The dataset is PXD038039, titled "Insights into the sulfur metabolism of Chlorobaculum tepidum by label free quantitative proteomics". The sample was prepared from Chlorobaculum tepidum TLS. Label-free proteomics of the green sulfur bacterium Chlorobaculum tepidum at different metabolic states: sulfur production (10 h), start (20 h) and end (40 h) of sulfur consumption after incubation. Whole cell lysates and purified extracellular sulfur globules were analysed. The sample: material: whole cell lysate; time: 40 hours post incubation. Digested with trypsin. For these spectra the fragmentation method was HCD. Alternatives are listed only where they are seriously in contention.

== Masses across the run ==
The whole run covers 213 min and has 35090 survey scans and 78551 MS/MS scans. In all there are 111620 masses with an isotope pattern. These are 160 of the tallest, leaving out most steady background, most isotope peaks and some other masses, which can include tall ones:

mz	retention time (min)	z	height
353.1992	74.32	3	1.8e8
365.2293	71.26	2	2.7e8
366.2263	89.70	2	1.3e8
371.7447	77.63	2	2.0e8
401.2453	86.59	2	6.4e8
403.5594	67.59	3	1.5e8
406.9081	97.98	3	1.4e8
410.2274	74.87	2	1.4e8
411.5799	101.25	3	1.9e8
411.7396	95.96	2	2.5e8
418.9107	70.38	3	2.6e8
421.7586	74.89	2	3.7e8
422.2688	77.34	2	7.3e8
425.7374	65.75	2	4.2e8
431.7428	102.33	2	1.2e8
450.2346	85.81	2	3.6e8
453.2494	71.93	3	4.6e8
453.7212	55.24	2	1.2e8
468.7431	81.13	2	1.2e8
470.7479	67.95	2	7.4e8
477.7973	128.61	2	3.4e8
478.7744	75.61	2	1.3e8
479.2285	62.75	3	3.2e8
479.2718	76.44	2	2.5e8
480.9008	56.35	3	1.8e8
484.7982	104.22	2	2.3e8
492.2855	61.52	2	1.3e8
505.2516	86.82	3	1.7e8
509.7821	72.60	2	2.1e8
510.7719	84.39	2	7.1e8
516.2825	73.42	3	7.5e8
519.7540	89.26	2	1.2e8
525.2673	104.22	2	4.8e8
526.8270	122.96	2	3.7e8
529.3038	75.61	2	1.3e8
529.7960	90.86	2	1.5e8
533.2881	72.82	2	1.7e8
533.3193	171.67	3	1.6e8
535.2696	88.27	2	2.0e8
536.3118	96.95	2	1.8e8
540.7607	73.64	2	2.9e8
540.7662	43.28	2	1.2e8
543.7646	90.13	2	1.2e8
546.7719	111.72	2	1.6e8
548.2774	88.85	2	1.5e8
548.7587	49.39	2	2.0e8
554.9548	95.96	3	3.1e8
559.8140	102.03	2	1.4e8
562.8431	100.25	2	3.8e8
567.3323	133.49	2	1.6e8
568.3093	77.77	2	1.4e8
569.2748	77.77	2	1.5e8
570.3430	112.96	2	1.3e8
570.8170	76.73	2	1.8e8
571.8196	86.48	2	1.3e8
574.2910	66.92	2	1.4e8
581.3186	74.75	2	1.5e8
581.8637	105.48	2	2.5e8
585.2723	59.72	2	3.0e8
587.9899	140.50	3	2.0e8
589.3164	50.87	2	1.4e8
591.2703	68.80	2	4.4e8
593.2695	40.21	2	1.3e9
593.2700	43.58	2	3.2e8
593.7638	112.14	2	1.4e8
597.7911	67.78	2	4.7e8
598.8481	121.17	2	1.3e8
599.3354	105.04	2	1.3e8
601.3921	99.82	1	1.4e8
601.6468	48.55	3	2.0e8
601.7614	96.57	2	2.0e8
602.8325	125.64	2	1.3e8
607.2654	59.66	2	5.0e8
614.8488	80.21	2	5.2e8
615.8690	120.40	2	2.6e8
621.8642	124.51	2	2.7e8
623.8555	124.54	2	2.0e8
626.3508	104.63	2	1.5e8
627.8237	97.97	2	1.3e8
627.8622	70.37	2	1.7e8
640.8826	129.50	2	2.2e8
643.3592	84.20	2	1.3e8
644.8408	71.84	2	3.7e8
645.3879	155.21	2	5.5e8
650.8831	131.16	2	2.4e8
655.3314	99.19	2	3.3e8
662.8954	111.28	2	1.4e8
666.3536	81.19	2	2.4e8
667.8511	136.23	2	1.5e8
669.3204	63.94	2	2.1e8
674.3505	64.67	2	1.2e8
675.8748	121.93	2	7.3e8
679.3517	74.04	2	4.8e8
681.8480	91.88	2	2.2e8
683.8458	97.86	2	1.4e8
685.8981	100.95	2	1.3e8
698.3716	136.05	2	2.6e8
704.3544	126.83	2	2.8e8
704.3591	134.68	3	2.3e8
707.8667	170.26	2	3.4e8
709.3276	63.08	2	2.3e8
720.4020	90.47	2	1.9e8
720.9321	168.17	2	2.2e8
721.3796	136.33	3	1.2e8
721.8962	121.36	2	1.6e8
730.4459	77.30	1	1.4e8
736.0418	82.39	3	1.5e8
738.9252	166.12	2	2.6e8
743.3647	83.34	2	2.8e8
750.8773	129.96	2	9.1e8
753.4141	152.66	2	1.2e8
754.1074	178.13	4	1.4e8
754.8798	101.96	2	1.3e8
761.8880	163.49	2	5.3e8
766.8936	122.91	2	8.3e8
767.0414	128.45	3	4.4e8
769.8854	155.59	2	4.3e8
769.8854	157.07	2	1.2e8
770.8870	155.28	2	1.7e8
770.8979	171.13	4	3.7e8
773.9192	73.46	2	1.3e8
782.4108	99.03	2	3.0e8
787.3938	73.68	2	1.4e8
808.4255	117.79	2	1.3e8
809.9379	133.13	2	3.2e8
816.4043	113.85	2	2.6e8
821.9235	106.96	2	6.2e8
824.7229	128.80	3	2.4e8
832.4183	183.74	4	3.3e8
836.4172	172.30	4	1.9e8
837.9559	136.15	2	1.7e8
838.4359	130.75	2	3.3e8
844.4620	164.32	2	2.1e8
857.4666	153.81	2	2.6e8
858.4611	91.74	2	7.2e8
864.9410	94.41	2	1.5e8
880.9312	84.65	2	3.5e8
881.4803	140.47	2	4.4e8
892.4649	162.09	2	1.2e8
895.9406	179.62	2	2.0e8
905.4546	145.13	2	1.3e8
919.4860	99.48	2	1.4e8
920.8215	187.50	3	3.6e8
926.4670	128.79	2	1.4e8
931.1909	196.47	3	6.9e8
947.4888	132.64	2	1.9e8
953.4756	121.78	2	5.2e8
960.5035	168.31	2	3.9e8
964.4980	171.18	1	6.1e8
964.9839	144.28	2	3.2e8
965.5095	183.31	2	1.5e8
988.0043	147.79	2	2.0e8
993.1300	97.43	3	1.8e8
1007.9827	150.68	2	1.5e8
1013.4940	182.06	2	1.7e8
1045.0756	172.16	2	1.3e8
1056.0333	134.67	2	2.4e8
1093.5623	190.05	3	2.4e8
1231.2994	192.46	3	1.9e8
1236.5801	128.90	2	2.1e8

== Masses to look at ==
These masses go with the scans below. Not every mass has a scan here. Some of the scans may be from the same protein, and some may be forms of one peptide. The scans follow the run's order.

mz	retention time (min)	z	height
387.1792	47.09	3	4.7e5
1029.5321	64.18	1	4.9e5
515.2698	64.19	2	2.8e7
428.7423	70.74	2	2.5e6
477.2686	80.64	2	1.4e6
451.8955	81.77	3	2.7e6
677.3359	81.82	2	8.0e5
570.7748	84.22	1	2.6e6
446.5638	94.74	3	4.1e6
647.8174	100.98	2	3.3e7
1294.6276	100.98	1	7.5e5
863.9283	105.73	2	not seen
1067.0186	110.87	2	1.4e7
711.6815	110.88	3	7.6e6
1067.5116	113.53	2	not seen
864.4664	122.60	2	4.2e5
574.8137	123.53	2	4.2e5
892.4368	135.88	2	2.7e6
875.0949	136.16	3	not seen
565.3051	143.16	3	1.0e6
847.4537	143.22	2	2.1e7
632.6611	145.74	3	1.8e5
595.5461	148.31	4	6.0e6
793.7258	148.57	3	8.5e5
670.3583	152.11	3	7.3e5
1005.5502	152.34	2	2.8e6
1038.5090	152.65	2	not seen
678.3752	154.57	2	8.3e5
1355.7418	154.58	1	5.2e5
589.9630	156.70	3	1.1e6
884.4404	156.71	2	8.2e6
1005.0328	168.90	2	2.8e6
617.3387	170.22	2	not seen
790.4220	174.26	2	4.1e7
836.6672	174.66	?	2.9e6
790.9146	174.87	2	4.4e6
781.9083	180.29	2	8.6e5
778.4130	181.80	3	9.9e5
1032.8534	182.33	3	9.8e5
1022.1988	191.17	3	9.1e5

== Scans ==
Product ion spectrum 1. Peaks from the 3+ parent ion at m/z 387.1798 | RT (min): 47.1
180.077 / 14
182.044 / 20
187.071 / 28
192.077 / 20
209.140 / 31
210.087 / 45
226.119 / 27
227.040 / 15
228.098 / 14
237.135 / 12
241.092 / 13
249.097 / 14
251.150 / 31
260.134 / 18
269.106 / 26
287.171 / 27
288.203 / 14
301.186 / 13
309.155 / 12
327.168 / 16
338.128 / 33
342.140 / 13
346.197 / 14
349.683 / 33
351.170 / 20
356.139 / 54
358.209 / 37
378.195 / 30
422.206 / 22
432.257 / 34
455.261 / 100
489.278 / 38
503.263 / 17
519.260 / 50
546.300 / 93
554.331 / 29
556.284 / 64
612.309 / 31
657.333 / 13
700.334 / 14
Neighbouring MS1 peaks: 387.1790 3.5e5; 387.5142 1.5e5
Annotation: y3 +GM[Oxidation]K 351.170, y4 +A 422.206, y5 +P 519.260, y5++ 260.134, y7++ +HV 378.195, b2 +DA 187.071, y3-CH4SO 287.171, y4-CH4SO 358.209, y5-CH4SO 455.261, y6-CH4SO 554.331, y7-CH4SO++ 346.197
Suggested sequence: DASMHVPAGM[Oxidation]K
Estimated confidence: 0.90
From: DNA-directed RNA polymerase subunit beta (rpoB, Q8KG15)

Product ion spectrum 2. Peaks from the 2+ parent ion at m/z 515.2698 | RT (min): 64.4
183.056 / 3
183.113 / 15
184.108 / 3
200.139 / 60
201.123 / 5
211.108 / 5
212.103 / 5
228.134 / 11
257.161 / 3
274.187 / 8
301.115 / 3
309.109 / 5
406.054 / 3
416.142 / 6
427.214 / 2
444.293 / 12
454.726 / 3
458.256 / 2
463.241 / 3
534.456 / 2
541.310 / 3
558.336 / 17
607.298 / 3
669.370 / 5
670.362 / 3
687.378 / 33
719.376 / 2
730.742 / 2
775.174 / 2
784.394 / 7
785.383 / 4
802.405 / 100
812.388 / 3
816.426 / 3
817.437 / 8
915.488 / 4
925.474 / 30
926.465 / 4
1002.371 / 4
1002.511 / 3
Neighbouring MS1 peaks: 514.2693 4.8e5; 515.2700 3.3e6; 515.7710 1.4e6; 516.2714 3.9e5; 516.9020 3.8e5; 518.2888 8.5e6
Annotation: y2 +VR 274.187, y4 +GI 444.293, y5 +N 558.336, y6 +E 687.378, y7 +D 802.405, y8 +L 915.488, b2 +NL 228.134, y2-NH3 257.161, y5-NH3 541.310, y6-H2O 669.370, y7-H2O 784.394, y7-NH3 785.383, b2-NH3 211.108, a2 200.139, internal-ENG 301.115, internal-DENG 416.142
Suggested sequence: NLDENGIVR
Estimated confidence: 0.99
From: DNA-directed RNA polymerase subunit beta (rpoB, Q8KG15)

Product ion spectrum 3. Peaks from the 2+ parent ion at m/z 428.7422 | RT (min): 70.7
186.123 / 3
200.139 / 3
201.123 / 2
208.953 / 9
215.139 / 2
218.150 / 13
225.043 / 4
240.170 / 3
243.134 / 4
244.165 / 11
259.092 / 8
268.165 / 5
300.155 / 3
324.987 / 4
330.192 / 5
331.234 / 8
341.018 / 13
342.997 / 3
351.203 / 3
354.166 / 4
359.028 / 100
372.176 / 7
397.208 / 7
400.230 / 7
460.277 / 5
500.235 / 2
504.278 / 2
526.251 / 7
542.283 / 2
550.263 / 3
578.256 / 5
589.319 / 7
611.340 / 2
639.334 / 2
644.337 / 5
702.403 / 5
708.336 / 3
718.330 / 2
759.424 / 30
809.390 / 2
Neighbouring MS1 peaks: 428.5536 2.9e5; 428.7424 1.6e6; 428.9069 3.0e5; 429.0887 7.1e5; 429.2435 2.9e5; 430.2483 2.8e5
Annotation: y2 +AK 218.150, y3 +L 331.234, y4 +E 460.277, y5 +E 589.319, y6 +I 702.403, y7 +G 759.424, b3 +PGI 268.165, b4 +E 397.208, b5 +E 526.251, b6 +L 639.334, y2-H2O 200.139, y2-NH3 201.123, a3 240.170, a6 611.340, internal-GIE 300.155, internal-IEE-H2O 354.166, internal-IEE 372.176
Suggested sequence: PGIEELAK
Estimated confidence: 0.99
From: DNA-directed RNA polymerase subunit beta (rpoB, Q8KG15)

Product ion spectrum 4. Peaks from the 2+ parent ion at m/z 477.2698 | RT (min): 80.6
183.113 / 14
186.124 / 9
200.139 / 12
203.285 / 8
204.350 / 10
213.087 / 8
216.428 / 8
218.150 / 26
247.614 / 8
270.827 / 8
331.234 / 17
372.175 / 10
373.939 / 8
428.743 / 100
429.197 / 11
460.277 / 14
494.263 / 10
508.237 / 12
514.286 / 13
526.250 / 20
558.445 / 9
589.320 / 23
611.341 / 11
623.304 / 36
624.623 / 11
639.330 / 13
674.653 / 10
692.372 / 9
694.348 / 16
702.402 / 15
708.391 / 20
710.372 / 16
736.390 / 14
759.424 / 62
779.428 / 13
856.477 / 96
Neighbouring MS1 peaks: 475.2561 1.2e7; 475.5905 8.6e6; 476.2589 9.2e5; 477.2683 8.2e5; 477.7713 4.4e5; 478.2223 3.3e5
Relative to scan 3, the neutral mass is about 97.06 Da heavier. Recurring here: that scan's y2, y3, y4, y5, y6 and y7. Moved by the same mass: scan 3's b4 to 494.263 (b5 here), b5 to 623.304 (b6 here), b6 to 736.390 (b7 here).
Annotation: y2 +AK 218.150, y3 +L 331.234, y4 +E 460.277, y5 +E 589.320, y6 +I 702.402, y7 +G 759.424, y8 +P 856.477, y8++ 428.743, b5 494.263, b6 +E 623.304, b7 +L 736.390, y2-H2O 200.139, a7 708.391, internal-IEE 372.175, internal-GIEE 429.197, internal-PGIEE 526.250, internal-PGIEEL 639.330
Suggested sequence: PPGIEELAK
Estimated confidence: 0.99
From: DNA-directed RNA polymerase subunit beta (rpoB, Q8KG15)

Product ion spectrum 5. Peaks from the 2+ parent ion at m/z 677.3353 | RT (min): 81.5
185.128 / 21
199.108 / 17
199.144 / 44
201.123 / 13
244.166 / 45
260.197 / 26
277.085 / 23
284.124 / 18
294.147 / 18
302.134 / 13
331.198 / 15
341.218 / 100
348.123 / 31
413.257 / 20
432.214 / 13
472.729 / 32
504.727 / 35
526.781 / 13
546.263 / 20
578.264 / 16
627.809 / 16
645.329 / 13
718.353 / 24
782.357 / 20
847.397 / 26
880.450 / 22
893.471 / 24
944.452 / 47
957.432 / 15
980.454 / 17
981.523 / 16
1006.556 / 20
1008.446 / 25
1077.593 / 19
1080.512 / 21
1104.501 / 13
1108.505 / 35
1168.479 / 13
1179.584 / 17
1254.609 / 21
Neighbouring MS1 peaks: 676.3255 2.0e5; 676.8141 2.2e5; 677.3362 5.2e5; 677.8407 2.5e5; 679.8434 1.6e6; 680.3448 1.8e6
Annotation: y2 +LK 260.197, y7 893.471, y8 +I 1006.556, y9 +A 1077.593, b2 +M[Oxidation]E 277.085, b3 +A 348.123, b3-CH4SO 284.124
Suggested sequence: M[Oxidation]EAIDKQFDLK
Estimated confidence: 0.90
From: DNA-directed RNA polymerase subunit beta (rpoB, Q8KG15)

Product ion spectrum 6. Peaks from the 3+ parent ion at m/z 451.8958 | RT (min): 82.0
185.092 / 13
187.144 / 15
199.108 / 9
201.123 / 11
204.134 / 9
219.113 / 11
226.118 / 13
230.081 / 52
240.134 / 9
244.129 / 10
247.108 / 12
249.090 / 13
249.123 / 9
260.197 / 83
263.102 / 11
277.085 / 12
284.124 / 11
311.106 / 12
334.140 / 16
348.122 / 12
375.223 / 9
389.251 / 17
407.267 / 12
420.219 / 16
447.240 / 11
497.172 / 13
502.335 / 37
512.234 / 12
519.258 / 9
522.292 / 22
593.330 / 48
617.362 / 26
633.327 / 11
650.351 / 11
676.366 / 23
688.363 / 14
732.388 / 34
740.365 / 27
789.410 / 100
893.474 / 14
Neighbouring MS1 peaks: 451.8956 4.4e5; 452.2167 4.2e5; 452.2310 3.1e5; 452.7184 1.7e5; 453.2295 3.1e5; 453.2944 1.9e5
Same neutral mass as scan 5, in a different charge state. The peaks in common include scan 5's b2, b3, y2 and y7.
Annotation: y2 +LK 260.197, y3 +D 375.223, y4 +F 522.292, y5 +Q 650.351, y7 +DK 893.474, y7++ 447.240, b2 +M[Oxidation]E 277.085, b3 +A 348.122, y5-NH3 633.327, b3-CH4SO 284.124, b5-CH4SO 512.234, a2 249.090, internal-DKQF 519.258
Suggested sequence: M[Oxidation]EAIDKQFDLK
Estimated confidence: 0.99
From: DNA-directed RNA polymerase subunit beta (rpoB, Q8KG15)
Likely co-fragmented peptide: YM[Oxidation]ADFIK/2 at m/z 452.22, with b2 311.106, y3 407.267, b4 497.172, y5 593.330, y6 740.365

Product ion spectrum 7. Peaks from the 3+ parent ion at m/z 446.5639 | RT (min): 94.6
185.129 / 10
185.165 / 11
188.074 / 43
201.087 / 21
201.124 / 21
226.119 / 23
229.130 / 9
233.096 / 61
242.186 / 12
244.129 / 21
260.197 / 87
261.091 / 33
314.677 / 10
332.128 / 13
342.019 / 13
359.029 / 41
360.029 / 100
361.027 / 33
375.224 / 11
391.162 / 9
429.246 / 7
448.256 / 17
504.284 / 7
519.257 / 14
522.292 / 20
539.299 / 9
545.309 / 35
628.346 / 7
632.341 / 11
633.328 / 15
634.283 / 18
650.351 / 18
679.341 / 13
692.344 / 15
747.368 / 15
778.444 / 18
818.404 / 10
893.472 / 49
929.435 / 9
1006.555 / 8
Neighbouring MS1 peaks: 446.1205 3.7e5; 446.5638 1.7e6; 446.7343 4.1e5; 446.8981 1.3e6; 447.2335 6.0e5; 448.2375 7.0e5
Relative to scan 5, the neutral mass is about 15.99 Da lighter. Recurring here: scan 5's y2, y7 and y8. Shifted by that mass: scan 5's b3 to 332.128.
Annotation: y2 +LK 260.197, y3 +D 375.224, y4 +F 522.292, y5 +Q 650.351, y6 +K 778.444, y7 +D 893.472, y8 +I 1006.555, y9++ +A 539.299, b2 +ME 261.091, b3 +A 332.128, y2-H2O 242.186, y4-H2O 504.284, y5-H2O 632.341, y5-NH3 633.328, a2 233.096, internal-AI 185.129, internal-EA 201.087, internal-DK 244.129, internal-QFD 391.162, internal-DKQF 519.257
Suggested sequence: MEAIDKQFDLK
Estimated confidence: 0.99
From: DNA-directed RNA polymerase subunit beta (rpoB, Q8KG15)

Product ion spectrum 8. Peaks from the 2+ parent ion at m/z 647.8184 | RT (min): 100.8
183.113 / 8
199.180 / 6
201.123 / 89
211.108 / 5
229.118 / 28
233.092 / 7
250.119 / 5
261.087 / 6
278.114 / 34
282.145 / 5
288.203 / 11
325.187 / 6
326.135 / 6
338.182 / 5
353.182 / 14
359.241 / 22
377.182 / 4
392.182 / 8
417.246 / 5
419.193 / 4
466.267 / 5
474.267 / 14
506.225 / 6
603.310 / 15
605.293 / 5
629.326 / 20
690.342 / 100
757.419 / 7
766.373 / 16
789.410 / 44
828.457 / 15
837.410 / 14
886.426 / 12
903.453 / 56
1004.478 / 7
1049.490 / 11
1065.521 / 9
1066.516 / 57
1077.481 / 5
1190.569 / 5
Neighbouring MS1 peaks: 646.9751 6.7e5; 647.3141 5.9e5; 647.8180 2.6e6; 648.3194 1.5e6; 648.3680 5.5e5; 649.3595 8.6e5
Annotation: y2 +LR 288.203, y3 +A 359.241, y4 +D 474.267, y5 +E 603.310, y6 +S 690.342, y7 +V 789.410, y8 +N 903.453, y9 +Y 1066.516, b2 +DI 229.118, b3 +Y 392.182, b4 +N 506.225, b5 +V 605.293, y8-NH3 886.426, y9-NH3 1049.490, b2-H2O 211.108, a2 201.123, internal-YN-CO 250.119, internal-YN 278.114, internal-YNV 377.182
Suggested sequence: DIYNVSEDALR
Estimated confidence: 0.99
From: DNA-directed RNA polymerase subunit beta (rpoB, Q8KG15)

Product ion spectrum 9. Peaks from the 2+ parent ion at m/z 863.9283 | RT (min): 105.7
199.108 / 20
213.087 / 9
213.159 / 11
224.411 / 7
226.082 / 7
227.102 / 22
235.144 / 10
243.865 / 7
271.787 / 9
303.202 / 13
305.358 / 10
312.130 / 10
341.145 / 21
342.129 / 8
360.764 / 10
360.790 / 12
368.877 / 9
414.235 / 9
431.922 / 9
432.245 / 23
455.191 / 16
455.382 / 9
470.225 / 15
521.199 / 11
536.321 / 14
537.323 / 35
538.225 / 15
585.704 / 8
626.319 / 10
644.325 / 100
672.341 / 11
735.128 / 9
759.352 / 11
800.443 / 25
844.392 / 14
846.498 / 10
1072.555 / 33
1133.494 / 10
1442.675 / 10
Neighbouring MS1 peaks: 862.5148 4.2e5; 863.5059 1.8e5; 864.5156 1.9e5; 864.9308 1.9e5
Annotation: y3 +GVK 303.202, y4 +E 432.245, y6 +PD 644.325, y7 +D 759.352, y10 +SLL 1072.555, b2 +PE 227.102, b3 +N 341.145, b4 +N 455.191, y4-H2O 414.235, y6-H2O 626.319, b5-H2O 538.225, a2 199.108, internal-DP 213.087, internal-PDE 342.129
Suggested sequence: PENNTVSLLDPDEGVK
Estimated confidence: 0.99
From: DNA-directed RNA polymerase subunit beta (rpoB, Q8KG15)

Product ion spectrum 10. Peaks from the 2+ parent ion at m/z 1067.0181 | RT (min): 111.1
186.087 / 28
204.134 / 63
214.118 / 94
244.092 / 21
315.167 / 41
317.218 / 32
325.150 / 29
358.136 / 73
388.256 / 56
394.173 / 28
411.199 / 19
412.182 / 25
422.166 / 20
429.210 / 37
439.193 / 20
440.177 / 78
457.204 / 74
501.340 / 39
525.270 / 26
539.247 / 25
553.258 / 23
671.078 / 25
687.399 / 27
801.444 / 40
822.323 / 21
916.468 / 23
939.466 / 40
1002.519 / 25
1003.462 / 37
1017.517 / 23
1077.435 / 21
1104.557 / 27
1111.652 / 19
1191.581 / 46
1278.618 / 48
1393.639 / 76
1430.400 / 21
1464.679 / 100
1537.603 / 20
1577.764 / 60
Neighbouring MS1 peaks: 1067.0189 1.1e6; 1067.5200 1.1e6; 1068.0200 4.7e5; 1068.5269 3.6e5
Annotation: y2 +GK 204.134, y3 +L 317.218, y4 +A 388.256, y5 +L 501.340, y7 +GE 687.399, y8 +N 801.444, y9 +D 916.468, y10 +T 1017.517, y11 +S 1104.557, y12 +S 1191.581, y13 +S 1278.618, y14 +D 1393.639, y15 +A 1464.679, y16 +L 1577.764, b2 +VN 214.118, b5 +AGD 457.204, b4-NH3 325.150, b5-H2O 439.193, b5-NH3 440.177, b6-NH3 539.247, a5 429.210, internal-NA 186.087, internal-AGD 244.092, internal-NAGD 358.136
Suggested sequence: VNAGDVLADSSSTDNGELALGK
Estimated confidence: 0.99
From: DNA-directed RNA polymerase subunit beta (rpoB, Q8KG15)

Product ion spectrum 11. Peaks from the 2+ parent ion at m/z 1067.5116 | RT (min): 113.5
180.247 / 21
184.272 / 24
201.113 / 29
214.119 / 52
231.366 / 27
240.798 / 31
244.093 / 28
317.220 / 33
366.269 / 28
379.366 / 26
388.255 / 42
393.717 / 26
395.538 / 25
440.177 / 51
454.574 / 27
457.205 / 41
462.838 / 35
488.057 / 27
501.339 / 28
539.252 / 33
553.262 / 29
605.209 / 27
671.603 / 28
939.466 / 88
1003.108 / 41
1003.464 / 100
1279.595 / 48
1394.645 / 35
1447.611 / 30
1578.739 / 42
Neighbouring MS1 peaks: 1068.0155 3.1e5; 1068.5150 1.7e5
Relative to scan 10, the neutral mass is about 0.99 Da heavier. Shared peaks include that scan's b2, b5, y3, y4 and y5. Moved by the same mass: scan 10's y13 to 1279.595, y14 to 1394.645, y16 to 1578.739.
Annotation: y3 +LGK 317.220, y4 +A 388.255, y5 +L 501.339, y11++ 553.262, y13 +SS 1279.595, y14 +D 1394.645, y16 +LA 1578.739, b2 +VN 214.119, b5 +AGD 457.205, b15 1447.611, b5-NH3 440.177, b6-NH3 539.252, internal-AGD 244.093
Suggested sequence: VNAGDVLADSSSTDN[Deamidated]GELALGK
Estimated confidence: 0.70
From: DNA-directed RNA polymerase subunit beta (rpoB, Q8KG15), if the peptide is right

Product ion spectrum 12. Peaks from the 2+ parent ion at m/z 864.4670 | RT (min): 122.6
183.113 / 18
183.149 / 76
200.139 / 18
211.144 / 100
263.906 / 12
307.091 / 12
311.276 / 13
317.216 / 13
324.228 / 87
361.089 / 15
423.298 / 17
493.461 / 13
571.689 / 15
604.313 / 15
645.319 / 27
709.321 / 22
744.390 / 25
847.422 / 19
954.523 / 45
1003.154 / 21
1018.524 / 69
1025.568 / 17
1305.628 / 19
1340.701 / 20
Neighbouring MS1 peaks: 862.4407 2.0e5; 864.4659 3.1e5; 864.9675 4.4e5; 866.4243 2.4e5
Annotation: y7 709.321, y10 +PIV 1018.524, y13 +SEA 1305.628, b2 +PL 211.144, b3 +L 324.228, b4 +V 423.298, y2-H2O 200.139, y7-CH4SO 645.319, y8-CH4SO 744.390, y10-CH4SO 954.523, y11-CH4SO 1025.568, y14-CH4SO 1340.701, a2 183.149
Suggested sequence: PLLVSEAPIVGTGM[Oxidation]EAK
Estimated confidence: 0.90
From: DNA-directed RNA polymerase subunit beta (rpoB, Q8KG15)

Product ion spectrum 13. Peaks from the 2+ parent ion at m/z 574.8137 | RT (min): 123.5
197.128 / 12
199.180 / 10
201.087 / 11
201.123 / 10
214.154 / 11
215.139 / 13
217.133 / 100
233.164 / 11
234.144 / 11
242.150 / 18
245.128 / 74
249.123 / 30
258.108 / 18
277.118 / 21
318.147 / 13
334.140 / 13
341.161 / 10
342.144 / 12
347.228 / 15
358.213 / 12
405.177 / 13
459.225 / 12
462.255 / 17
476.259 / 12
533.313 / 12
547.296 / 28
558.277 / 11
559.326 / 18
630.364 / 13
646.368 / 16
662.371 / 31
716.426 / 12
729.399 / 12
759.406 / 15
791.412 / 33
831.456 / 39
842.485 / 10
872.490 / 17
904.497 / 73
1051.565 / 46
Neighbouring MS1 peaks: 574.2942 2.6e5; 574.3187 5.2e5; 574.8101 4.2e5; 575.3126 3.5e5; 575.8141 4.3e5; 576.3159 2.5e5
Annotation: y2 +SK 234.144, y3 +L 347.228, y4 +D 462.255, y6 +SI 662.371, y7 +E 791.412, y8 +L 904.497, y9 +F 1051.565, b2 +PF 245.128, b3 +L 358.213, a2 217.133, internal-SI 201.123
Suggested sequence: PFLESIDLSK
Estimated confidence: 0.99
From: DNA-directed RNA polymerase subunit beta (rpoB, Q8KG15)

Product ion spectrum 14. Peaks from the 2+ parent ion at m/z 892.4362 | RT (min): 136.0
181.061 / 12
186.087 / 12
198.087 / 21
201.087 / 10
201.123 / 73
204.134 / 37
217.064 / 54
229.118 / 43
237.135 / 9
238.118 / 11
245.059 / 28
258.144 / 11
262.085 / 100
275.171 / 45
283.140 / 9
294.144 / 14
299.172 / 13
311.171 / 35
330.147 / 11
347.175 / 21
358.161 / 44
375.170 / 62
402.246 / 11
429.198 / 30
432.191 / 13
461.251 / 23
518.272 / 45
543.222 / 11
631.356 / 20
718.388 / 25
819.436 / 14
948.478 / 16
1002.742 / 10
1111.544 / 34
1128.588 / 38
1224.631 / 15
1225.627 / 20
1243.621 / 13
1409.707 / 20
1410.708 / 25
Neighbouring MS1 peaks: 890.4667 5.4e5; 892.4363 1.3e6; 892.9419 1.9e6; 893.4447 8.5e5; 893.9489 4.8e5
Annotation: y2 +GK 204.134, y3 +A 275.171, y4 +W 461.251, y5 +G 518.272, y6 +L 631.356, y7 +S 718.388, y8 +T 819.436, y9 +E 948.478, y10 +Y 1111.544, y11 +L 1224.631, y13 +GQ 1409.707, b2 +M[Oxidation]N 262.085, b3 +I 375.170, b4 +G 432.191, y3-NH3 258.144, b2-CH4SO 198.087, b2-NH3 245.059, b3-CH4SO 311.171, b5-NH3 543.222, a3 347.175, internal-GQ 186.087, internal-SL 201.123, internal-IGQ 299.172, y11 M+1 1225.627, y13 M+1 1410.708
Suggested sequence: M[Oxidation]NIGQLYETSLGWAGK
Estimated confidence: 0.99
From: DNA-directed RNA polymerase subunit beta (rpoB, Q8KG15)

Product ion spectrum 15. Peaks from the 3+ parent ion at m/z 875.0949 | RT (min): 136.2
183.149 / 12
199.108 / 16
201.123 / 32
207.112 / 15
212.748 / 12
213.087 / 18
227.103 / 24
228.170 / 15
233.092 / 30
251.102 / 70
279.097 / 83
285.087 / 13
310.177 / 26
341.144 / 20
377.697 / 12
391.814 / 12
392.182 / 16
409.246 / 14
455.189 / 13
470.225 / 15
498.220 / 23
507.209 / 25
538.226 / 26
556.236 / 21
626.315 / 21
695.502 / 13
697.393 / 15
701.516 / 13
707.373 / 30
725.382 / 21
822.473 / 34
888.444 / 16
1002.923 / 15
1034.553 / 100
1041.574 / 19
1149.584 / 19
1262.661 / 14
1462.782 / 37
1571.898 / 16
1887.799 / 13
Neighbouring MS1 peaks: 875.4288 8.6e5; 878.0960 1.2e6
Annotation: y2 +YK 310.177, y3 +V 409.246, y7 822.473, y9 +PD 1034.553, y10 +D 1149.584, y11 +L 1262.661, y13 +SL 1462.782, b2 +YD 279.097, b3 +L 392.182, b4 +D 507.209, a2 251.102, internal-PE-CO 199.108, internal-TV 201.123, internal-DP 213.087, internal-PE 227.103, internal-VK 228.170, internal-PEN 341.144, internal-PENN 455.189, internal-PDEGV 498.220, internal-PENNT 556.236, internal-PDEGVK 626.315
Suggested sequence: YDLDPENNTVSLLDPDEGVKVYK
Estimated confidence: 0.90
From: DNA-directed RNA polymerase subunit beta (rpoB, Q8KG15)

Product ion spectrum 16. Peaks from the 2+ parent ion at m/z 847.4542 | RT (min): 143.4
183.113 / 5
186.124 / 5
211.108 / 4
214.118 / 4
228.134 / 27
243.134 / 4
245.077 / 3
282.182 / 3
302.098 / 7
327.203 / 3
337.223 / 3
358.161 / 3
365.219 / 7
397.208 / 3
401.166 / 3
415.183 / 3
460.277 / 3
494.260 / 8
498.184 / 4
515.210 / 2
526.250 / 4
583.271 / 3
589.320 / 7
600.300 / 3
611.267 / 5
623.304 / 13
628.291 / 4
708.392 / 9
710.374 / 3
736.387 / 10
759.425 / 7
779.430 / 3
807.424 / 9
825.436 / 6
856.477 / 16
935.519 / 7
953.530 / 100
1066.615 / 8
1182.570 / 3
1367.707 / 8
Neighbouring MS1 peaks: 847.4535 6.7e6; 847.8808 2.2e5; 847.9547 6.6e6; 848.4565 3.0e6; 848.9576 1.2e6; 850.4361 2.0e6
Compared with scan 4, this peptide measures about 740.37 Da heavier. The peaks in common include that scan's y4, y5, y7 and y8.
Annotation: y4 460.277, y5 +E 589.320, y7 +GI 759.425, y8 +P 856.477, y9 +P 953.530, y10 +L 1066.615, y13 +GDE 1367.707, b2 +IN 228.134, b3 +V 327.203, b6 +GDE 628.291, y9-H2O 935.519, b2-NH3 211.108, b6-NH3 611.267, a6 600.300, internal-NV-CO 186.124, internal-NV 214.118, internal-EL 243.134, internal-DE 245.077, internal-GDE 302.098, internal-DEL 358.161, internal-LPPG 365.219, internal-PGIE 397.208, internal-VGDE 401.166, internal-GDEL 415.183, internal-PPGIE 494.260, internal-PGIEE 526.250, internal-PPGIEE 623.304
Suggested sequence: INVGDELPPGIEELAK
Estimated confidence: 0.99
From: DNA-directed RNA polymerase subunit beta (rpoB, Q8KG15)

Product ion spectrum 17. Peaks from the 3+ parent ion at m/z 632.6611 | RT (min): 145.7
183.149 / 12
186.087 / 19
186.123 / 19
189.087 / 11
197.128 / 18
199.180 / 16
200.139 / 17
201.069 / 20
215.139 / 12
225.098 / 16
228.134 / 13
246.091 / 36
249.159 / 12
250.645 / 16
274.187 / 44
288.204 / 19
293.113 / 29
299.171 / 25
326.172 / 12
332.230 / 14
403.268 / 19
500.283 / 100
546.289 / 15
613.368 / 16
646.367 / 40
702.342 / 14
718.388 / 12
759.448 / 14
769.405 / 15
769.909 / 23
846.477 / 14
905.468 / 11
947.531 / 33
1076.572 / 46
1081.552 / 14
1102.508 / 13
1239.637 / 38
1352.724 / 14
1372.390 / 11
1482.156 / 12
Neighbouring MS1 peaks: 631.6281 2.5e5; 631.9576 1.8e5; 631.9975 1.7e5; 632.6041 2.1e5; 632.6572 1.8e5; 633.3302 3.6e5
Annotation: y3 +GKK 332.230, y4 +A 403.268, y6 +GW 646.367, y7 +L 759.448, y8 +S 846.477, y9 +T 947.531, y10 +E 1076.572, y11 +Y 1239.637, y12 +L 1352.724, y14++ +GQ 769.405, b2 +MN 246.091, internal-IGQ 299.171, y14++ M+1 769.909
Suggested sequence: MNIGQLYETSLGWAGKK
Estimated confidence: 0.99
From: DNA-directed RNA polymerase subunit beta (rpoB, Q8KG15)

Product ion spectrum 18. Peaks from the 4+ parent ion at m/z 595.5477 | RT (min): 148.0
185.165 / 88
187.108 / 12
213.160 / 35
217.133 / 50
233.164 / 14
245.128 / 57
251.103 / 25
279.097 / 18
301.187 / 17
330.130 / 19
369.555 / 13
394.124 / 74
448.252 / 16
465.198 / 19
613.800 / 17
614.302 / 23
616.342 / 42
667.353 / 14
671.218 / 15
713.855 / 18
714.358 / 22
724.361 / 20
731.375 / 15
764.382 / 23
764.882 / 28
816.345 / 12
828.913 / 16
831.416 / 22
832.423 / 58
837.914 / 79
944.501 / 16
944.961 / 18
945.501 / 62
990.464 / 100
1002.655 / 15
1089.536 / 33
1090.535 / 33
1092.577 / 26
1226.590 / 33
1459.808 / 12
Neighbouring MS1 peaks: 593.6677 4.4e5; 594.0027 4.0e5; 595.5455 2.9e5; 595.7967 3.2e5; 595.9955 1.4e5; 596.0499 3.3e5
Annotation: y4 448.252, y6 +FE 724.361, y8 +HE 990.464, y9 +V 1089.536, y10 +H 1226.590, y10++ 613.800, y12++ +SI 713.855, y13++ +T 764.382, y14++ +F 837.914, y16++ +DV 944.961, b2 +LV 213.160, y14-H2O++ 828.913, a2 185.165, internal-SV 187.108, internal-YD-CO 251.103, internal-YD 279.097, internal-DDV 330.130, internal-YDD 394.124, y10++ M+1 614.302, y12++ M+1 714.358, y13++ M+1 764.882, y9 M+1 1090.535
Suggested sequence: LVYDDVFTSIHVHEFESSVR
Estimated confidence: 0.99
From: DNA-directed RNA polymerase subunit beta (rpoB, Q8KG15)

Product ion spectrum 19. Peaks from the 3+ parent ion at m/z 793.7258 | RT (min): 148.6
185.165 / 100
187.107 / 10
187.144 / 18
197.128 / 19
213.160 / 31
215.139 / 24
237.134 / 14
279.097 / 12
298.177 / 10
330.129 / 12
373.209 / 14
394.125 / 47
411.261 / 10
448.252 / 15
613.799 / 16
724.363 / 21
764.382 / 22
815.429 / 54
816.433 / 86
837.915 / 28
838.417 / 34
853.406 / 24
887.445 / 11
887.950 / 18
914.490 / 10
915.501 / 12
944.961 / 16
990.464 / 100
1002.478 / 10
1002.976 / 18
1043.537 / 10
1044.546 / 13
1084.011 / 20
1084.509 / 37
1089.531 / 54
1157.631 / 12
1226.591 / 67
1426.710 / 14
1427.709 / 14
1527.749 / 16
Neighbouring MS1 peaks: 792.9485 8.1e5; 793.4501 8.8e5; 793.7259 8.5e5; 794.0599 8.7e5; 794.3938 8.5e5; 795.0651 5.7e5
Same neutral mass as scan 18, in a different charge state. Recurring here: scan 18's y6, y8, y9, y10, y10++, y13++, y14++ and y16++.
Annotation: y4 448.252, y6 +FE 724.363, y7 +E 853.406, y8 +H 990.464, y9 +V 1089.531, y10 +H 1226.591, y10++ 613.799, y12 +SI 1426.710, y13 +T 1527.749, y13++ 764.382, y14++ +F 837.915, y15++ +V 887.445, y16++ +D 944.961, y17++ +D 1002.478, y18++ +Y 1084.011, b2 +LV 213.160, a2 185.165, internal-SV 187.107, internal-HV 237.134, internal-YD 279.097, internal-DDV 330.129, internal-YDD 394.125, y14++ M+1 838.417, y15++ M+1 887.950, y17++ M+1 1002.976, y18++ M+1 1084.509, y12 M+1 1427.709
Suggested sequence: LVYDDVFTSIHVHEFESSVR
Estimated confidence: 0.99
From: DNA-directed RNA polymerase subunit beta (rpoB, Q8KG15)

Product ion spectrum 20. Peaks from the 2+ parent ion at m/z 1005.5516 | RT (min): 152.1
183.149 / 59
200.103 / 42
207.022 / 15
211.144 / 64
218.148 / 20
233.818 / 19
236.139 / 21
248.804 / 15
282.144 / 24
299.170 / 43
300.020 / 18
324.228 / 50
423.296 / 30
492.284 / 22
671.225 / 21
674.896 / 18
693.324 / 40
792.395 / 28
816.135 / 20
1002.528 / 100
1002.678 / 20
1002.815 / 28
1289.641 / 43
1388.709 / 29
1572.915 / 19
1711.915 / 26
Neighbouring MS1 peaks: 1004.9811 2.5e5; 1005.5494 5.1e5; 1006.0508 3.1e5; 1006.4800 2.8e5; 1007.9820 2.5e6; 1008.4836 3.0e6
Annotation: y2 +AK 218.148, y7 693.324, y8 +V 792.395, y10 +PI 1002.528, y13 +SEA 1289.641, y14 +V 1388.709, y17 +PLL 1711.915, b2 +QA 200.103, b3 +V 299.170, b3-NH3 282.144, b5-NH3 492.284, internal-PL-CO 183.149, internal-PL 211.144, internal-PLL 324.228, internal-VPLL 423.296
Suggested sequence: QAVPLLVSEAPIVGTGMEAK
Estimated confidence: 0.90
From: DNA-directed RNA polymerase subunit beta (rpoB, Q8KG15)

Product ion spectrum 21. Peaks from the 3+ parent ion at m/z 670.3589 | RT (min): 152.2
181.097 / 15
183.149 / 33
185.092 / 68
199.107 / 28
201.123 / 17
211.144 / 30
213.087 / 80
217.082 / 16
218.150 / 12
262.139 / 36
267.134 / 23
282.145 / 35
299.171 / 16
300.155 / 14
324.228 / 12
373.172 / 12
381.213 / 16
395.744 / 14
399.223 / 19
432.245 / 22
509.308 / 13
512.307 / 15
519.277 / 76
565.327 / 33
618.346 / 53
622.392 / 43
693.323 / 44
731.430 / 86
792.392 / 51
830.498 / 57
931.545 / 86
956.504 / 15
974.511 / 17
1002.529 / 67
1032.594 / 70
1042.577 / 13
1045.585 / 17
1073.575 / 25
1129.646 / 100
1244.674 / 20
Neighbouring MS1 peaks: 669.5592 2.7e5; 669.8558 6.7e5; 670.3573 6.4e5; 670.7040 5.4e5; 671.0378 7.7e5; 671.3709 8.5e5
Against scan 20, this peptide measures about 1.03 Da lighter. Shared peaks include scan 20's y2, y7, y8 and y10.
Annotation: y2 +AK 218.150, y7 693.323, y8 +V 792.392, y10 +PI 1002.529, y11 +A 1073.575, b3 +[Gln->pyro-Glu]-QAV 282.145, y2-NH3 201.123
Suggested sequence: [Gln->pyro-Glu]-QAVP[Oxidation]LLVSEAPIVGTGMEAK
Estimated confidence: 0.85
From: DNA-directed RNA polymerase subunit beta (rpoB, Q8KG15)

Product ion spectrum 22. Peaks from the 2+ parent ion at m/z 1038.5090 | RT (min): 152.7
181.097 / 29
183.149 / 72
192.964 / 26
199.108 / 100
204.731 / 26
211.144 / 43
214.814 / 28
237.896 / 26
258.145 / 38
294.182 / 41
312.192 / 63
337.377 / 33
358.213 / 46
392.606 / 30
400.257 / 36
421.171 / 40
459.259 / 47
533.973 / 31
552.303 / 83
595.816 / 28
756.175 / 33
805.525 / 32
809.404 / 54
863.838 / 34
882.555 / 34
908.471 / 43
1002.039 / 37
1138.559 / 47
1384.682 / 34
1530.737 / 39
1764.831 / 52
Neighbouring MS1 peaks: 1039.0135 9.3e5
Annotation: y4 552.303, y6 +QE 809.404, y7 +V 908.471, y9 +TE 1138.559, y13 1530.737, y15 +FS 1764.831, b2 +TP 199.108, b3 +I 312.192, b4 +F 459.259, y2-H2O 258.145, b2-H2O 181.097, b3-H2O 294.182, internal-PI-CO 183.149, internal-PI 211.144, internal-PIF 358.213, internal-QEY 421.171
Suggested sequence: TPIFSGATYTEVQEYLEK
Estimated confidence: 0.90
From: DNA-directed RNA polymerase subunit beta (rpoB, Q8KG15)

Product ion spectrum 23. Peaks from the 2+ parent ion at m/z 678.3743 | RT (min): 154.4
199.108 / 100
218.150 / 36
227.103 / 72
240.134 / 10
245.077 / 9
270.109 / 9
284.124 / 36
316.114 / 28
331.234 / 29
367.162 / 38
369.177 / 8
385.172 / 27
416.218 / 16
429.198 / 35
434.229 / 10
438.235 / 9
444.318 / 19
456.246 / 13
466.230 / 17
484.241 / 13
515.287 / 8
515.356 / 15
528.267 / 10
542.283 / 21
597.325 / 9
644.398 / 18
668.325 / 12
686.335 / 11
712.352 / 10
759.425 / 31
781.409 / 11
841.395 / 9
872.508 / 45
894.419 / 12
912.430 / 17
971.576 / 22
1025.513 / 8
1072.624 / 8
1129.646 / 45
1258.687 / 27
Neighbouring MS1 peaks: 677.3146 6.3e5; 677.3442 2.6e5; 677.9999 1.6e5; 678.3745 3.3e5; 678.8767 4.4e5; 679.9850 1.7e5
Annotation: y2 +AK 218.150, y3 +L 331.234, y4 +L 444.318, y5 +A 515.356, y6 +E 644.398, y7 +D 759.425, y8 +I 872.508, y9 +V 971.576, y10 +T 1072.624, y11 +G 1129.646, y12 +E 1258.687, b2 +PE 227.103, b3 +G 284.124, b4 +T 385.172, b5 +V 484.241, b6 +I 597.325, b7 +D 712.352, b8 +E 841.395, b9 +A 912.430, b10 +L 1025.513, b4-H2O 367.162, b5-H2O 466.230, b9-H2O 894.419, a2 199.108, a5 456.246, internal-DE 245.077, internal-DEA 316.114, internal-IDEA 429.198
Suggested sequence: PEGTVIDEALLAK
Estimated confidence: 0.99
From: DNA-directed RNA polymerase subunit beta (rpoB, Q8KG15)

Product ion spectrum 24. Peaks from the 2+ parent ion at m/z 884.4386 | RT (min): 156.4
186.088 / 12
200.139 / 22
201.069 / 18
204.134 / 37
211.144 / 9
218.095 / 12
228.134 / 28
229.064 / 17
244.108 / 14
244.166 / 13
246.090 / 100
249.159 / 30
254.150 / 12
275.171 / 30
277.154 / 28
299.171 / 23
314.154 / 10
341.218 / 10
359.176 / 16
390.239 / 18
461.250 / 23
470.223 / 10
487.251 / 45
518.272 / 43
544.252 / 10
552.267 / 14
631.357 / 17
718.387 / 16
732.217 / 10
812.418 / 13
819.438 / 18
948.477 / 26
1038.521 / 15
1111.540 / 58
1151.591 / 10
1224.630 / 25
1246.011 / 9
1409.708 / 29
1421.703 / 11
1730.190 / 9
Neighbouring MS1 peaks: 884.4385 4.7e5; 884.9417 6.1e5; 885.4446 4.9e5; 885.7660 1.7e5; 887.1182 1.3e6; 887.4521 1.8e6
Against scan 14, this peptide measures about 16.00 Da lighter. Recurring here: scan 14's y5, y6, y7, y8, y9, y10, y11 and y13. Moved by the same mass: scan 14's b2 to 246.090, b3 to 359.176.
Annotation: y2 +GK 204.134, y3 +A 275.171, y4 +W 461.250, y5 +G 518.272, y6 +L 631.357, y7 +S 718.387, y8 +T 819.438, y9 +E 948.477, y10 +Y 1111.540, y11 +L 1224.630, y13 +GQ 1409.708, b2 +MN 246.090, b3 +I 359.176, b5 +GQ 544.252, b2-NH3 229.064, a2 218.095, internal-GQ 186.088, internal-NI-CO 200.139, internal-NI 228.134, internal-GW 244.108, internal-IGQ 299.171
Suggested sequence: MNIGQLYETSLGWAGK
Estimated confidence: 0.99
From: DNA-directed RNA polymerase subunit beta (rpoB, Q8KG15)
Likely co-fragmented peptide: YILVQLPEPLDPENK/2 at m/z 884.48, with b2 277.154, b3 390.239, y4 487.251, y7 812.418, y10 1151.591

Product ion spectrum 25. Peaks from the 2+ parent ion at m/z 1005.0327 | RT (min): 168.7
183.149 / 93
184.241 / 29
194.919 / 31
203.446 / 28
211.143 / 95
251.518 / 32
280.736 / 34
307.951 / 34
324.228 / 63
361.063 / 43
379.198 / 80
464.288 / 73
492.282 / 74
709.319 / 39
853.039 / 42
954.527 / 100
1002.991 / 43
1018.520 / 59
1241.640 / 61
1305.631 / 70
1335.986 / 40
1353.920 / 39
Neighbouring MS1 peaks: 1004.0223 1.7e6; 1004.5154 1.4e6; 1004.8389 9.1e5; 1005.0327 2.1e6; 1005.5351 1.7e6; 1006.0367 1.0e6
Against scan 12, the neutral mass is about 281.13 Da heavier. Shared peaks include that scan's y7, y10 and y13. Shifted by that mass: that scan's b2 to 492.282 (b5 here).
Annotation: y7 709.319, y10 +PIV 1018.520, y13 +SEA 1305.631, b4 379.198, b5 +L 492.282, y10-CH4SO 954.527, y13-CH4SO 1241.640, a5 464.288, internal-PLL 324.228
Suggested sequence: [Gln->pyro-Glu]-QAVPLLVSEAPIVGTGM[Oxidation]EAK
Estimated confidence: 0.90
From: DNA-directed RNA polymerase subunit beta (rpoB, Q8KG15)

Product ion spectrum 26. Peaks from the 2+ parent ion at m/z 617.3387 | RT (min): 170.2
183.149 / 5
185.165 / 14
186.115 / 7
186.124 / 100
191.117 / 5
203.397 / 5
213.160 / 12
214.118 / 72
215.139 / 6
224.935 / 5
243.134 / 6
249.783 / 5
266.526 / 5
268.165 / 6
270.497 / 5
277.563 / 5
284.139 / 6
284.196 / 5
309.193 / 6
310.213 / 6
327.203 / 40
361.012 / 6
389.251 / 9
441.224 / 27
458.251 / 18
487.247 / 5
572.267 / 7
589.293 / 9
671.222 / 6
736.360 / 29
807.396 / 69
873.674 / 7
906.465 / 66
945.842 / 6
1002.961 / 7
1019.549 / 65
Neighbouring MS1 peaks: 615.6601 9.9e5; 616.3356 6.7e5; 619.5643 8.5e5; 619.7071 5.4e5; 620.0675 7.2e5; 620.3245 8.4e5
Annotation: y3 +PWR 458.251, y4 +M 589.293, y5 +F 736.360, y6 +A 807.396, y7 +V 906.465, y8 +L 1019.549, b2 +NV 214.118, b3 +L 327.203, y3-NH3 441.224, y4-NH3 572.267, b3-H2O 309.193, a2 186.124, internal-VL-CO 185.165, internal-VL 213.160, internal-PW 284.139, internal-LVA 284.196
Suggested sequence: NVLVAFMPWR via the M+1 peak
Estimated confidence: 0.99
From: DNA-directed RNA polymerase subunit beta (rpoB, Q8KG15)

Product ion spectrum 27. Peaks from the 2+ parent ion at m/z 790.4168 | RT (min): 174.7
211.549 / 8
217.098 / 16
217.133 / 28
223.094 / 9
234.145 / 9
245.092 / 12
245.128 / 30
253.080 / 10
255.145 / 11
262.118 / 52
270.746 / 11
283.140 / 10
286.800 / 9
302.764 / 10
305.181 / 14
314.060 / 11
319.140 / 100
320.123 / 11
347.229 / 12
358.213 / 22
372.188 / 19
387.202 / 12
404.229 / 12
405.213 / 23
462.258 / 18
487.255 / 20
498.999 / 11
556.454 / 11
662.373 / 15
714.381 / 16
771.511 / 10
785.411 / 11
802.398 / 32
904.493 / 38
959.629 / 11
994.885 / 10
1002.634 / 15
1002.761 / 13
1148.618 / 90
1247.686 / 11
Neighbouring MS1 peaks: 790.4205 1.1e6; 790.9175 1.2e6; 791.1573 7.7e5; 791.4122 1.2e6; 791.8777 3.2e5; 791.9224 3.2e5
Against scan 13, this peptide measures about 431.21 Da heavier. Shared peaks include that scan's y2, y3, y4, y6 and y8.
Annotation: y2 +SK 234.145, y3 +L 347.229, y4 +D 462.258, y6 +SI 662.373, y8 +LE 904.493, y10 +PF 1148.618, b2 +FN 262.118, b3 +G 319.140, y7-H2O++ 387.202, b2-NH3 245.092, internal-PF-CO 217.133, internal-PF 245.128, internal-LPF 358.213, internal-PFLE 487.255
Suggested sequence: FNGLPFLESIDLSK
Estimated confidence: 0.90
From: DNA-directed RNA polymerase subunit beta (rpoB, Q8KG15)

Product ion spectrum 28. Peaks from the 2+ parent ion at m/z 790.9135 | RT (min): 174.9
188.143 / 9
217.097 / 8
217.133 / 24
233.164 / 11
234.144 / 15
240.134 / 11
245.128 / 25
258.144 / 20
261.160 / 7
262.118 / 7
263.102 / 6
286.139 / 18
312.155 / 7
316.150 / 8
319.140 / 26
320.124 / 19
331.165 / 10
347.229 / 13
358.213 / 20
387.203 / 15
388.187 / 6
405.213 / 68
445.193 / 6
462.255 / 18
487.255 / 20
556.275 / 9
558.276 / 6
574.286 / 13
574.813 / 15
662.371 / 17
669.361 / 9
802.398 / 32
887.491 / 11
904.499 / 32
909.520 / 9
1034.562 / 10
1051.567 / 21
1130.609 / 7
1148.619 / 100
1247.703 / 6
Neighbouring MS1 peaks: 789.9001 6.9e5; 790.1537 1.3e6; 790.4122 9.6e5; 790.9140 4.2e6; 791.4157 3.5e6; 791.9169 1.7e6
Compared with scan 27, the neutral mass is about 0.99 Da heavier. Shared peaks include scan 27's y2, y3, y4, y6, y8 and y10.
Annotation: y2 +SK 234.144, y3 +L 347.229, y4 +D 462.255, y6 +SI 662.371, y8 +LE 904.499, y9 +F 1051.567, y10 +P 1148.619, y10++ 574.813, b2 +FN[Deamidated] 263.102, b3 +G 320.124, y7-H2O++ 387.203, y10-H2O 1130.609, internal-N[Deamidated]GL 286.139, internal-SID 316.150, internal-LPF 358.213, internal-ESID 445.193, internal-PFLE 487.255, internal-PFLES 574.286
Suggested sequence: FN[Deamidated]GLPFLESIDLSK
Estimated confidence: 0.95
From: DNA-directed RNA polymerase subunit beta (rpoB, Q8KG15)

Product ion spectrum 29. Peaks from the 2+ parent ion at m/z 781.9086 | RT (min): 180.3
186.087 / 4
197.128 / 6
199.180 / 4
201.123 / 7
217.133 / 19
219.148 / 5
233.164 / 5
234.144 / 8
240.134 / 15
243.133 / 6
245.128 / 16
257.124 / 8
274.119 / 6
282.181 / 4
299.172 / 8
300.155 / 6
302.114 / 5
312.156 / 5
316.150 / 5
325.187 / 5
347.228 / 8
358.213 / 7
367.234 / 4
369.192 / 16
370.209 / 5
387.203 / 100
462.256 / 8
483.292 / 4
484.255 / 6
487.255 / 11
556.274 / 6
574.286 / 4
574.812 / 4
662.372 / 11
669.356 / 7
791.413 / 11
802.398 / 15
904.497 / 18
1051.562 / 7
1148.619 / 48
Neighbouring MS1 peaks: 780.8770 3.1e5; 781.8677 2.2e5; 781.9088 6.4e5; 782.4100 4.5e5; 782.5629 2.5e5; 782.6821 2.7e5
Compared with scan 27, this peptide measures about 17.02 Da lighter. Shared peaks include scan 27's y2, y3, y4, y6, y8 and y10.
Annotation: y2 +SK 234.144, y3 +L 347.228, y4 +D 462.256, y6 +SI 662.372, y7 +E 791.413, y8 +L 904.497, y9 +F 1051.562, y10 +P 1148.619, y10++ 574.812, b3 +FN[Ammonia-loss]G 302.114, y7-H2O++ 387.203, a3 274.119, internal-SI 201.123, internal-PF-CO 217.133, internal-LE 243.133, internal-PF 245.128, internal-SID 316.150, internal-LPF 358.213, internal-PFLE 487.255, internal-PFLES 574.286
Suggested sequence: FN[Ammonia-loss]GLPFLESIDLSK
Estimated confidence: 0.70
From: DNA-directed RNA polymerase subunit beta (rpoB, Q8KG15), if the peptide is right

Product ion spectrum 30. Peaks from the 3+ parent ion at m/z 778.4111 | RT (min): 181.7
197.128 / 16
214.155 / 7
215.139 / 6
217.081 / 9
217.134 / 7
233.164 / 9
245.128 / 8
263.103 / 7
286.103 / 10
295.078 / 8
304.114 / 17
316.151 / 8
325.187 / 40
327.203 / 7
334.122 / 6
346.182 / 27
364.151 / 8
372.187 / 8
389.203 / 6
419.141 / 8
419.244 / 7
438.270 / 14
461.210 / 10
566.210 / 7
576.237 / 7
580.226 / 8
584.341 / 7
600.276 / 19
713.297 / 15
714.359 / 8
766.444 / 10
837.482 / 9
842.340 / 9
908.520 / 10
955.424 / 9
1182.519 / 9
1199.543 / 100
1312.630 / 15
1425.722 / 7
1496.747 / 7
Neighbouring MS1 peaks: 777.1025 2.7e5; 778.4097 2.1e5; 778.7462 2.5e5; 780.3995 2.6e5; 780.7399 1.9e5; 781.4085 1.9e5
Annotation: y3 +GNR 346.182, y4 +D 461.210, y5 +D 576.237, y6 +H 713.297, y7 +E 842.340, y8 +L 955.424, y10 +PF 1199.543, y10++ 600.276, y11 +I 1312.630, y12 +L 1425.722, y13 +A 1496.747, b2 +PV 197.128, b3 +Q 325.187, b4 +I 438.270, b8 766.444, b9 +A 837.482, b10 +A 908.520, y10-NH3 1182.519, internal-PF-CO 217.134, internal-PF 245.128, internal-AAAL 327.203
Suggested sequence: PVQIVSAAAALIPFLEHDDGNR
Estimated confidence: 0.99
From: DNA-directed RNA polymerase subunit beta (rpoB, Q8KG15)

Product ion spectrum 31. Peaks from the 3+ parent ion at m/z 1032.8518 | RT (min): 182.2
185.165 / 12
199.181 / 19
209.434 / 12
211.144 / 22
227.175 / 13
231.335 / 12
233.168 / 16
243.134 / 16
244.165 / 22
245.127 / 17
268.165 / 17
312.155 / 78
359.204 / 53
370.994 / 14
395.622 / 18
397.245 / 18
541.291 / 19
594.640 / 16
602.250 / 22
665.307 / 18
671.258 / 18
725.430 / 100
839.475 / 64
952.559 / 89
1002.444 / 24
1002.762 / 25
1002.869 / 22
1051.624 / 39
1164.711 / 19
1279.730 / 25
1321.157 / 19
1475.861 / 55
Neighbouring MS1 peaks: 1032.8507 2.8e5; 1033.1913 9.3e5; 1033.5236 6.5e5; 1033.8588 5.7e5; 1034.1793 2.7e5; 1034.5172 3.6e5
Annotation: y3 +PSR 359.204, y7 725.430, y8 +N 839.475, y9 +L 952.559, y10 +V 1051.624, y11 +I 1164.711, y12 +D 1279.730, y14 +PV 1475.861, b2 +IL 227.175, y2-NH3 245.127, a2 199.181, internal-LP 211.144, internal-IE 243.134, internal-PLG 268.165, internal-PVD 312.155, internal-PIEDM[Oxidation] 602.250
Suggested sequence: ILPIEDM[Oxidation]PFM[Oxidation]EDGTPVDIVLNPLGVPSR
Estimated confidence: 0.90
From: DNA-directed RNA polymerase subunit beta (rpoB, Q8KG15)

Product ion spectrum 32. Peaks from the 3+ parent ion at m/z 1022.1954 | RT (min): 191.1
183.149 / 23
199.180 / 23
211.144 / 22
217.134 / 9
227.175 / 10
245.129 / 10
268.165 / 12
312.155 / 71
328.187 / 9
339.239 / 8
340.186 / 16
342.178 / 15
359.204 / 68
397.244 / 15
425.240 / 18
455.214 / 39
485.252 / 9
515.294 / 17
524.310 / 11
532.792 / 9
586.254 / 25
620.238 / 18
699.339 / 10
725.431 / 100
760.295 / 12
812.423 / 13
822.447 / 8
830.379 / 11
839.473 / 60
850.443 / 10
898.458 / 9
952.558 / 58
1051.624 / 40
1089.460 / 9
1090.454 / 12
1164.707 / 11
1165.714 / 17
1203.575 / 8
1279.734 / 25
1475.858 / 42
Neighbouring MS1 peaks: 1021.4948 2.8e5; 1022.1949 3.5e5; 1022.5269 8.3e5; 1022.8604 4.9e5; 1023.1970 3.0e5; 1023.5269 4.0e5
Compared with scan 31, this peptide measures about 31.97 Da lighter. Shared peaks include scan 31's y3, y7, y8, y9, y10, y11, y12 and y14.
Annotation: y3 +PSR 359.204, y5 +GV 515.294, y7 +PL 725.431, y8 +N 839.473, y9 +L 952.558, y10 +V 1051.624, y11 +I 1164.707, y12 +D 1279.734, y14 +PV 1475.858, b2 +IL 227.175, b7 812.423, y3-NH3 342.178, y8-NH3 822.447, a2 199.180, internal-LP-CO 183.149, internal-LP 211.144, internal-PF-CO 217.134, internal-PF 245.129, internal-PLG 268.165, internal-PVD 312.155, internal-VDI 328.187, internal-PIE 340.186, internal-PVDI 425.240, internal-PIED 455.214, internal-PVDIV 524.310, internal-PIEDM 586.254, internal-PFMED 620.238
Suggested sequence: ILPIEDMPFMEDGTPVDIVLNPLGVPSR
Estimated confidence: 0.90
From: DNA-directed RNA polymerase subunit beta (rpoB, Q8KG15)

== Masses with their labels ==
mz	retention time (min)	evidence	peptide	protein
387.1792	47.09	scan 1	DASMHVPAGM[Oxidation]K	rpoB
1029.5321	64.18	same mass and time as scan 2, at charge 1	NLDENGIVR	rpoB
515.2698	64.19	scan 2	NLDENGIVR	rpoB
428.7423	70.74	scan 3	PGIEELAK	rpoB
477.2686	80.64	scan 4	PPGIEELAK	rpoB
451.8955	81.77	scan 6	M[Oxidation]EAIDKQFDLK	rpoB
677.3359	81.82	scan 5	M[Oxidation]EAIDKQFDLK	rpoB
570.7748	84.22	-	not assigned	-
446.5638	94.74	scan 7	MEAIDKQFDLK	rpoB
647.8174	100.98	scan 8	DIYNVSEDALR	rpoB
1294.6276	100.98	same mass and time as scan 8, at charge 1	DIYNVSEDALR	rpoB
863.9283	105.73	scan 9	PENNTVSLLDPDEGVK	rpoB
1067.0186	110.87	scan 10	VNAGDVLADSSSTDNGELALGK	rpoB
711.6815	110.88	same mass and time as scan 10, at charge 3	VNAGDVLADSSSTDNGELALGK	rpoB
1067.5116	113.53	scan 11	VNAGDVLADSSSTDN[Deamidated]GELALGK (uncertain)	rpoB, if the peptide is right
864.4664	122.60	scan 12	PLLVSEAPIVGTGM[Oxidation]EAK	rpoB
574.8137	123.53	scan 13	PFLESIDLSK	rpoB
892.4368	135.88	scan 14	M[Oxidation]NIGQLYETSLGWAGK	rpoB
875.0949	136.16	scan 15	YDLDPENNTVSLLDPDEGVKVYK	rpoB
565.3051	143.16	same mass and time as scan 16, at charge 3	INVGDELPPGIEELAK	rpoB
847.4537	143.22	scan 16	INVGDELPPGIEELAK	rpoB
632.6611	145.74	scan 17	MNIGQLYETSLGWAGKK	rpoB
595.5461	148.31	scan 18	LVYDDVFTSIHVHEFESSVR	rpoB
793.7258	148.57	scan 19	LVYDDVFTSIHVHEFESSVR	rpoB
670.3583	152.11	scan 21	[Gln->pyro-Glu]-QAVP[Oxidation]LLVSEAPIVGTGMEAK	rpoB
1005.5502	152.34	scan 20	QAVPLLVSEAPIVGTGMEAK	rpoB
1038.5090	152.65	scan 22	TPIFSGATYTEVQEYLEK	rpoB
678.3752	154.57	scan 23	PEGTVIDEALLAK	rpoB
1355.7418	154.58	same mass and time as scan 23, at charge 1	PEGTVIDEALLAK	rpoB
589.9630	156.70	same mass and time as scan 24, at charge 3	MNIGQLYETSLGWAGK	rpoB
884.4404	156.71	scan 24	MNIGQLYETSLGWAGK	rpoB
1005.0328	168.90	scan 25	[Gln->pyro-Glu]-QAVPLLVSEAPIVGTGM[Oxidation]EAK	rpoB
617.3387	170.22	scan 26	NVLVAFMPWR via the M+1 peak	rpoB
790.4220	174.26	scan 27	FNGLPFLESIDLSK	rpoB
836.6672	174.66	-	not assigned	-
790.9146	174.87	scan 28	FN[Deamidated]GLPFLESIDLSK	rpoB
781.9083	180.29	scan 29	FN[Ammonia-loss]GLPFLESIDLSK (uncertain)	rpoB, if the peptide is right
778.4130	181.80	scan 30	PVQIVSAAAALIPFLEHDDGNR	rpoB
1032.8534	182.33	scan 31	ILPIEDM[Oxidation]PFM[Oxidation]EDGTPVDIVLNPLGVPSR	rpoB
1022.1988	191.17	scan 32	ILPIEDMPFMEDGTPVDIVLNPLGVPSR	rpoB

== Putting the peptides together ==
- Scans 1, 2, 3, 4, 5, 6, 7, 8, 9, 10, 12, 13, 14, 15, 16, 17, 18, 19, 20, 21, 22, 23, 24, 25, 26, 27, 28, 30, 31 and 32: 22 peptides of DNA-directed RNA polymerase subunit beta (rpoB, Q8KG15). These scans cover residues 645-666, 676-695, 724-746, 771-802, 816-835, 847-866, 909-919, 942-952, 986-1012, 1049-1064, 1092-1136 and 1143-1160 of its 1303 residues. Scans 11 and 29 may belong here too.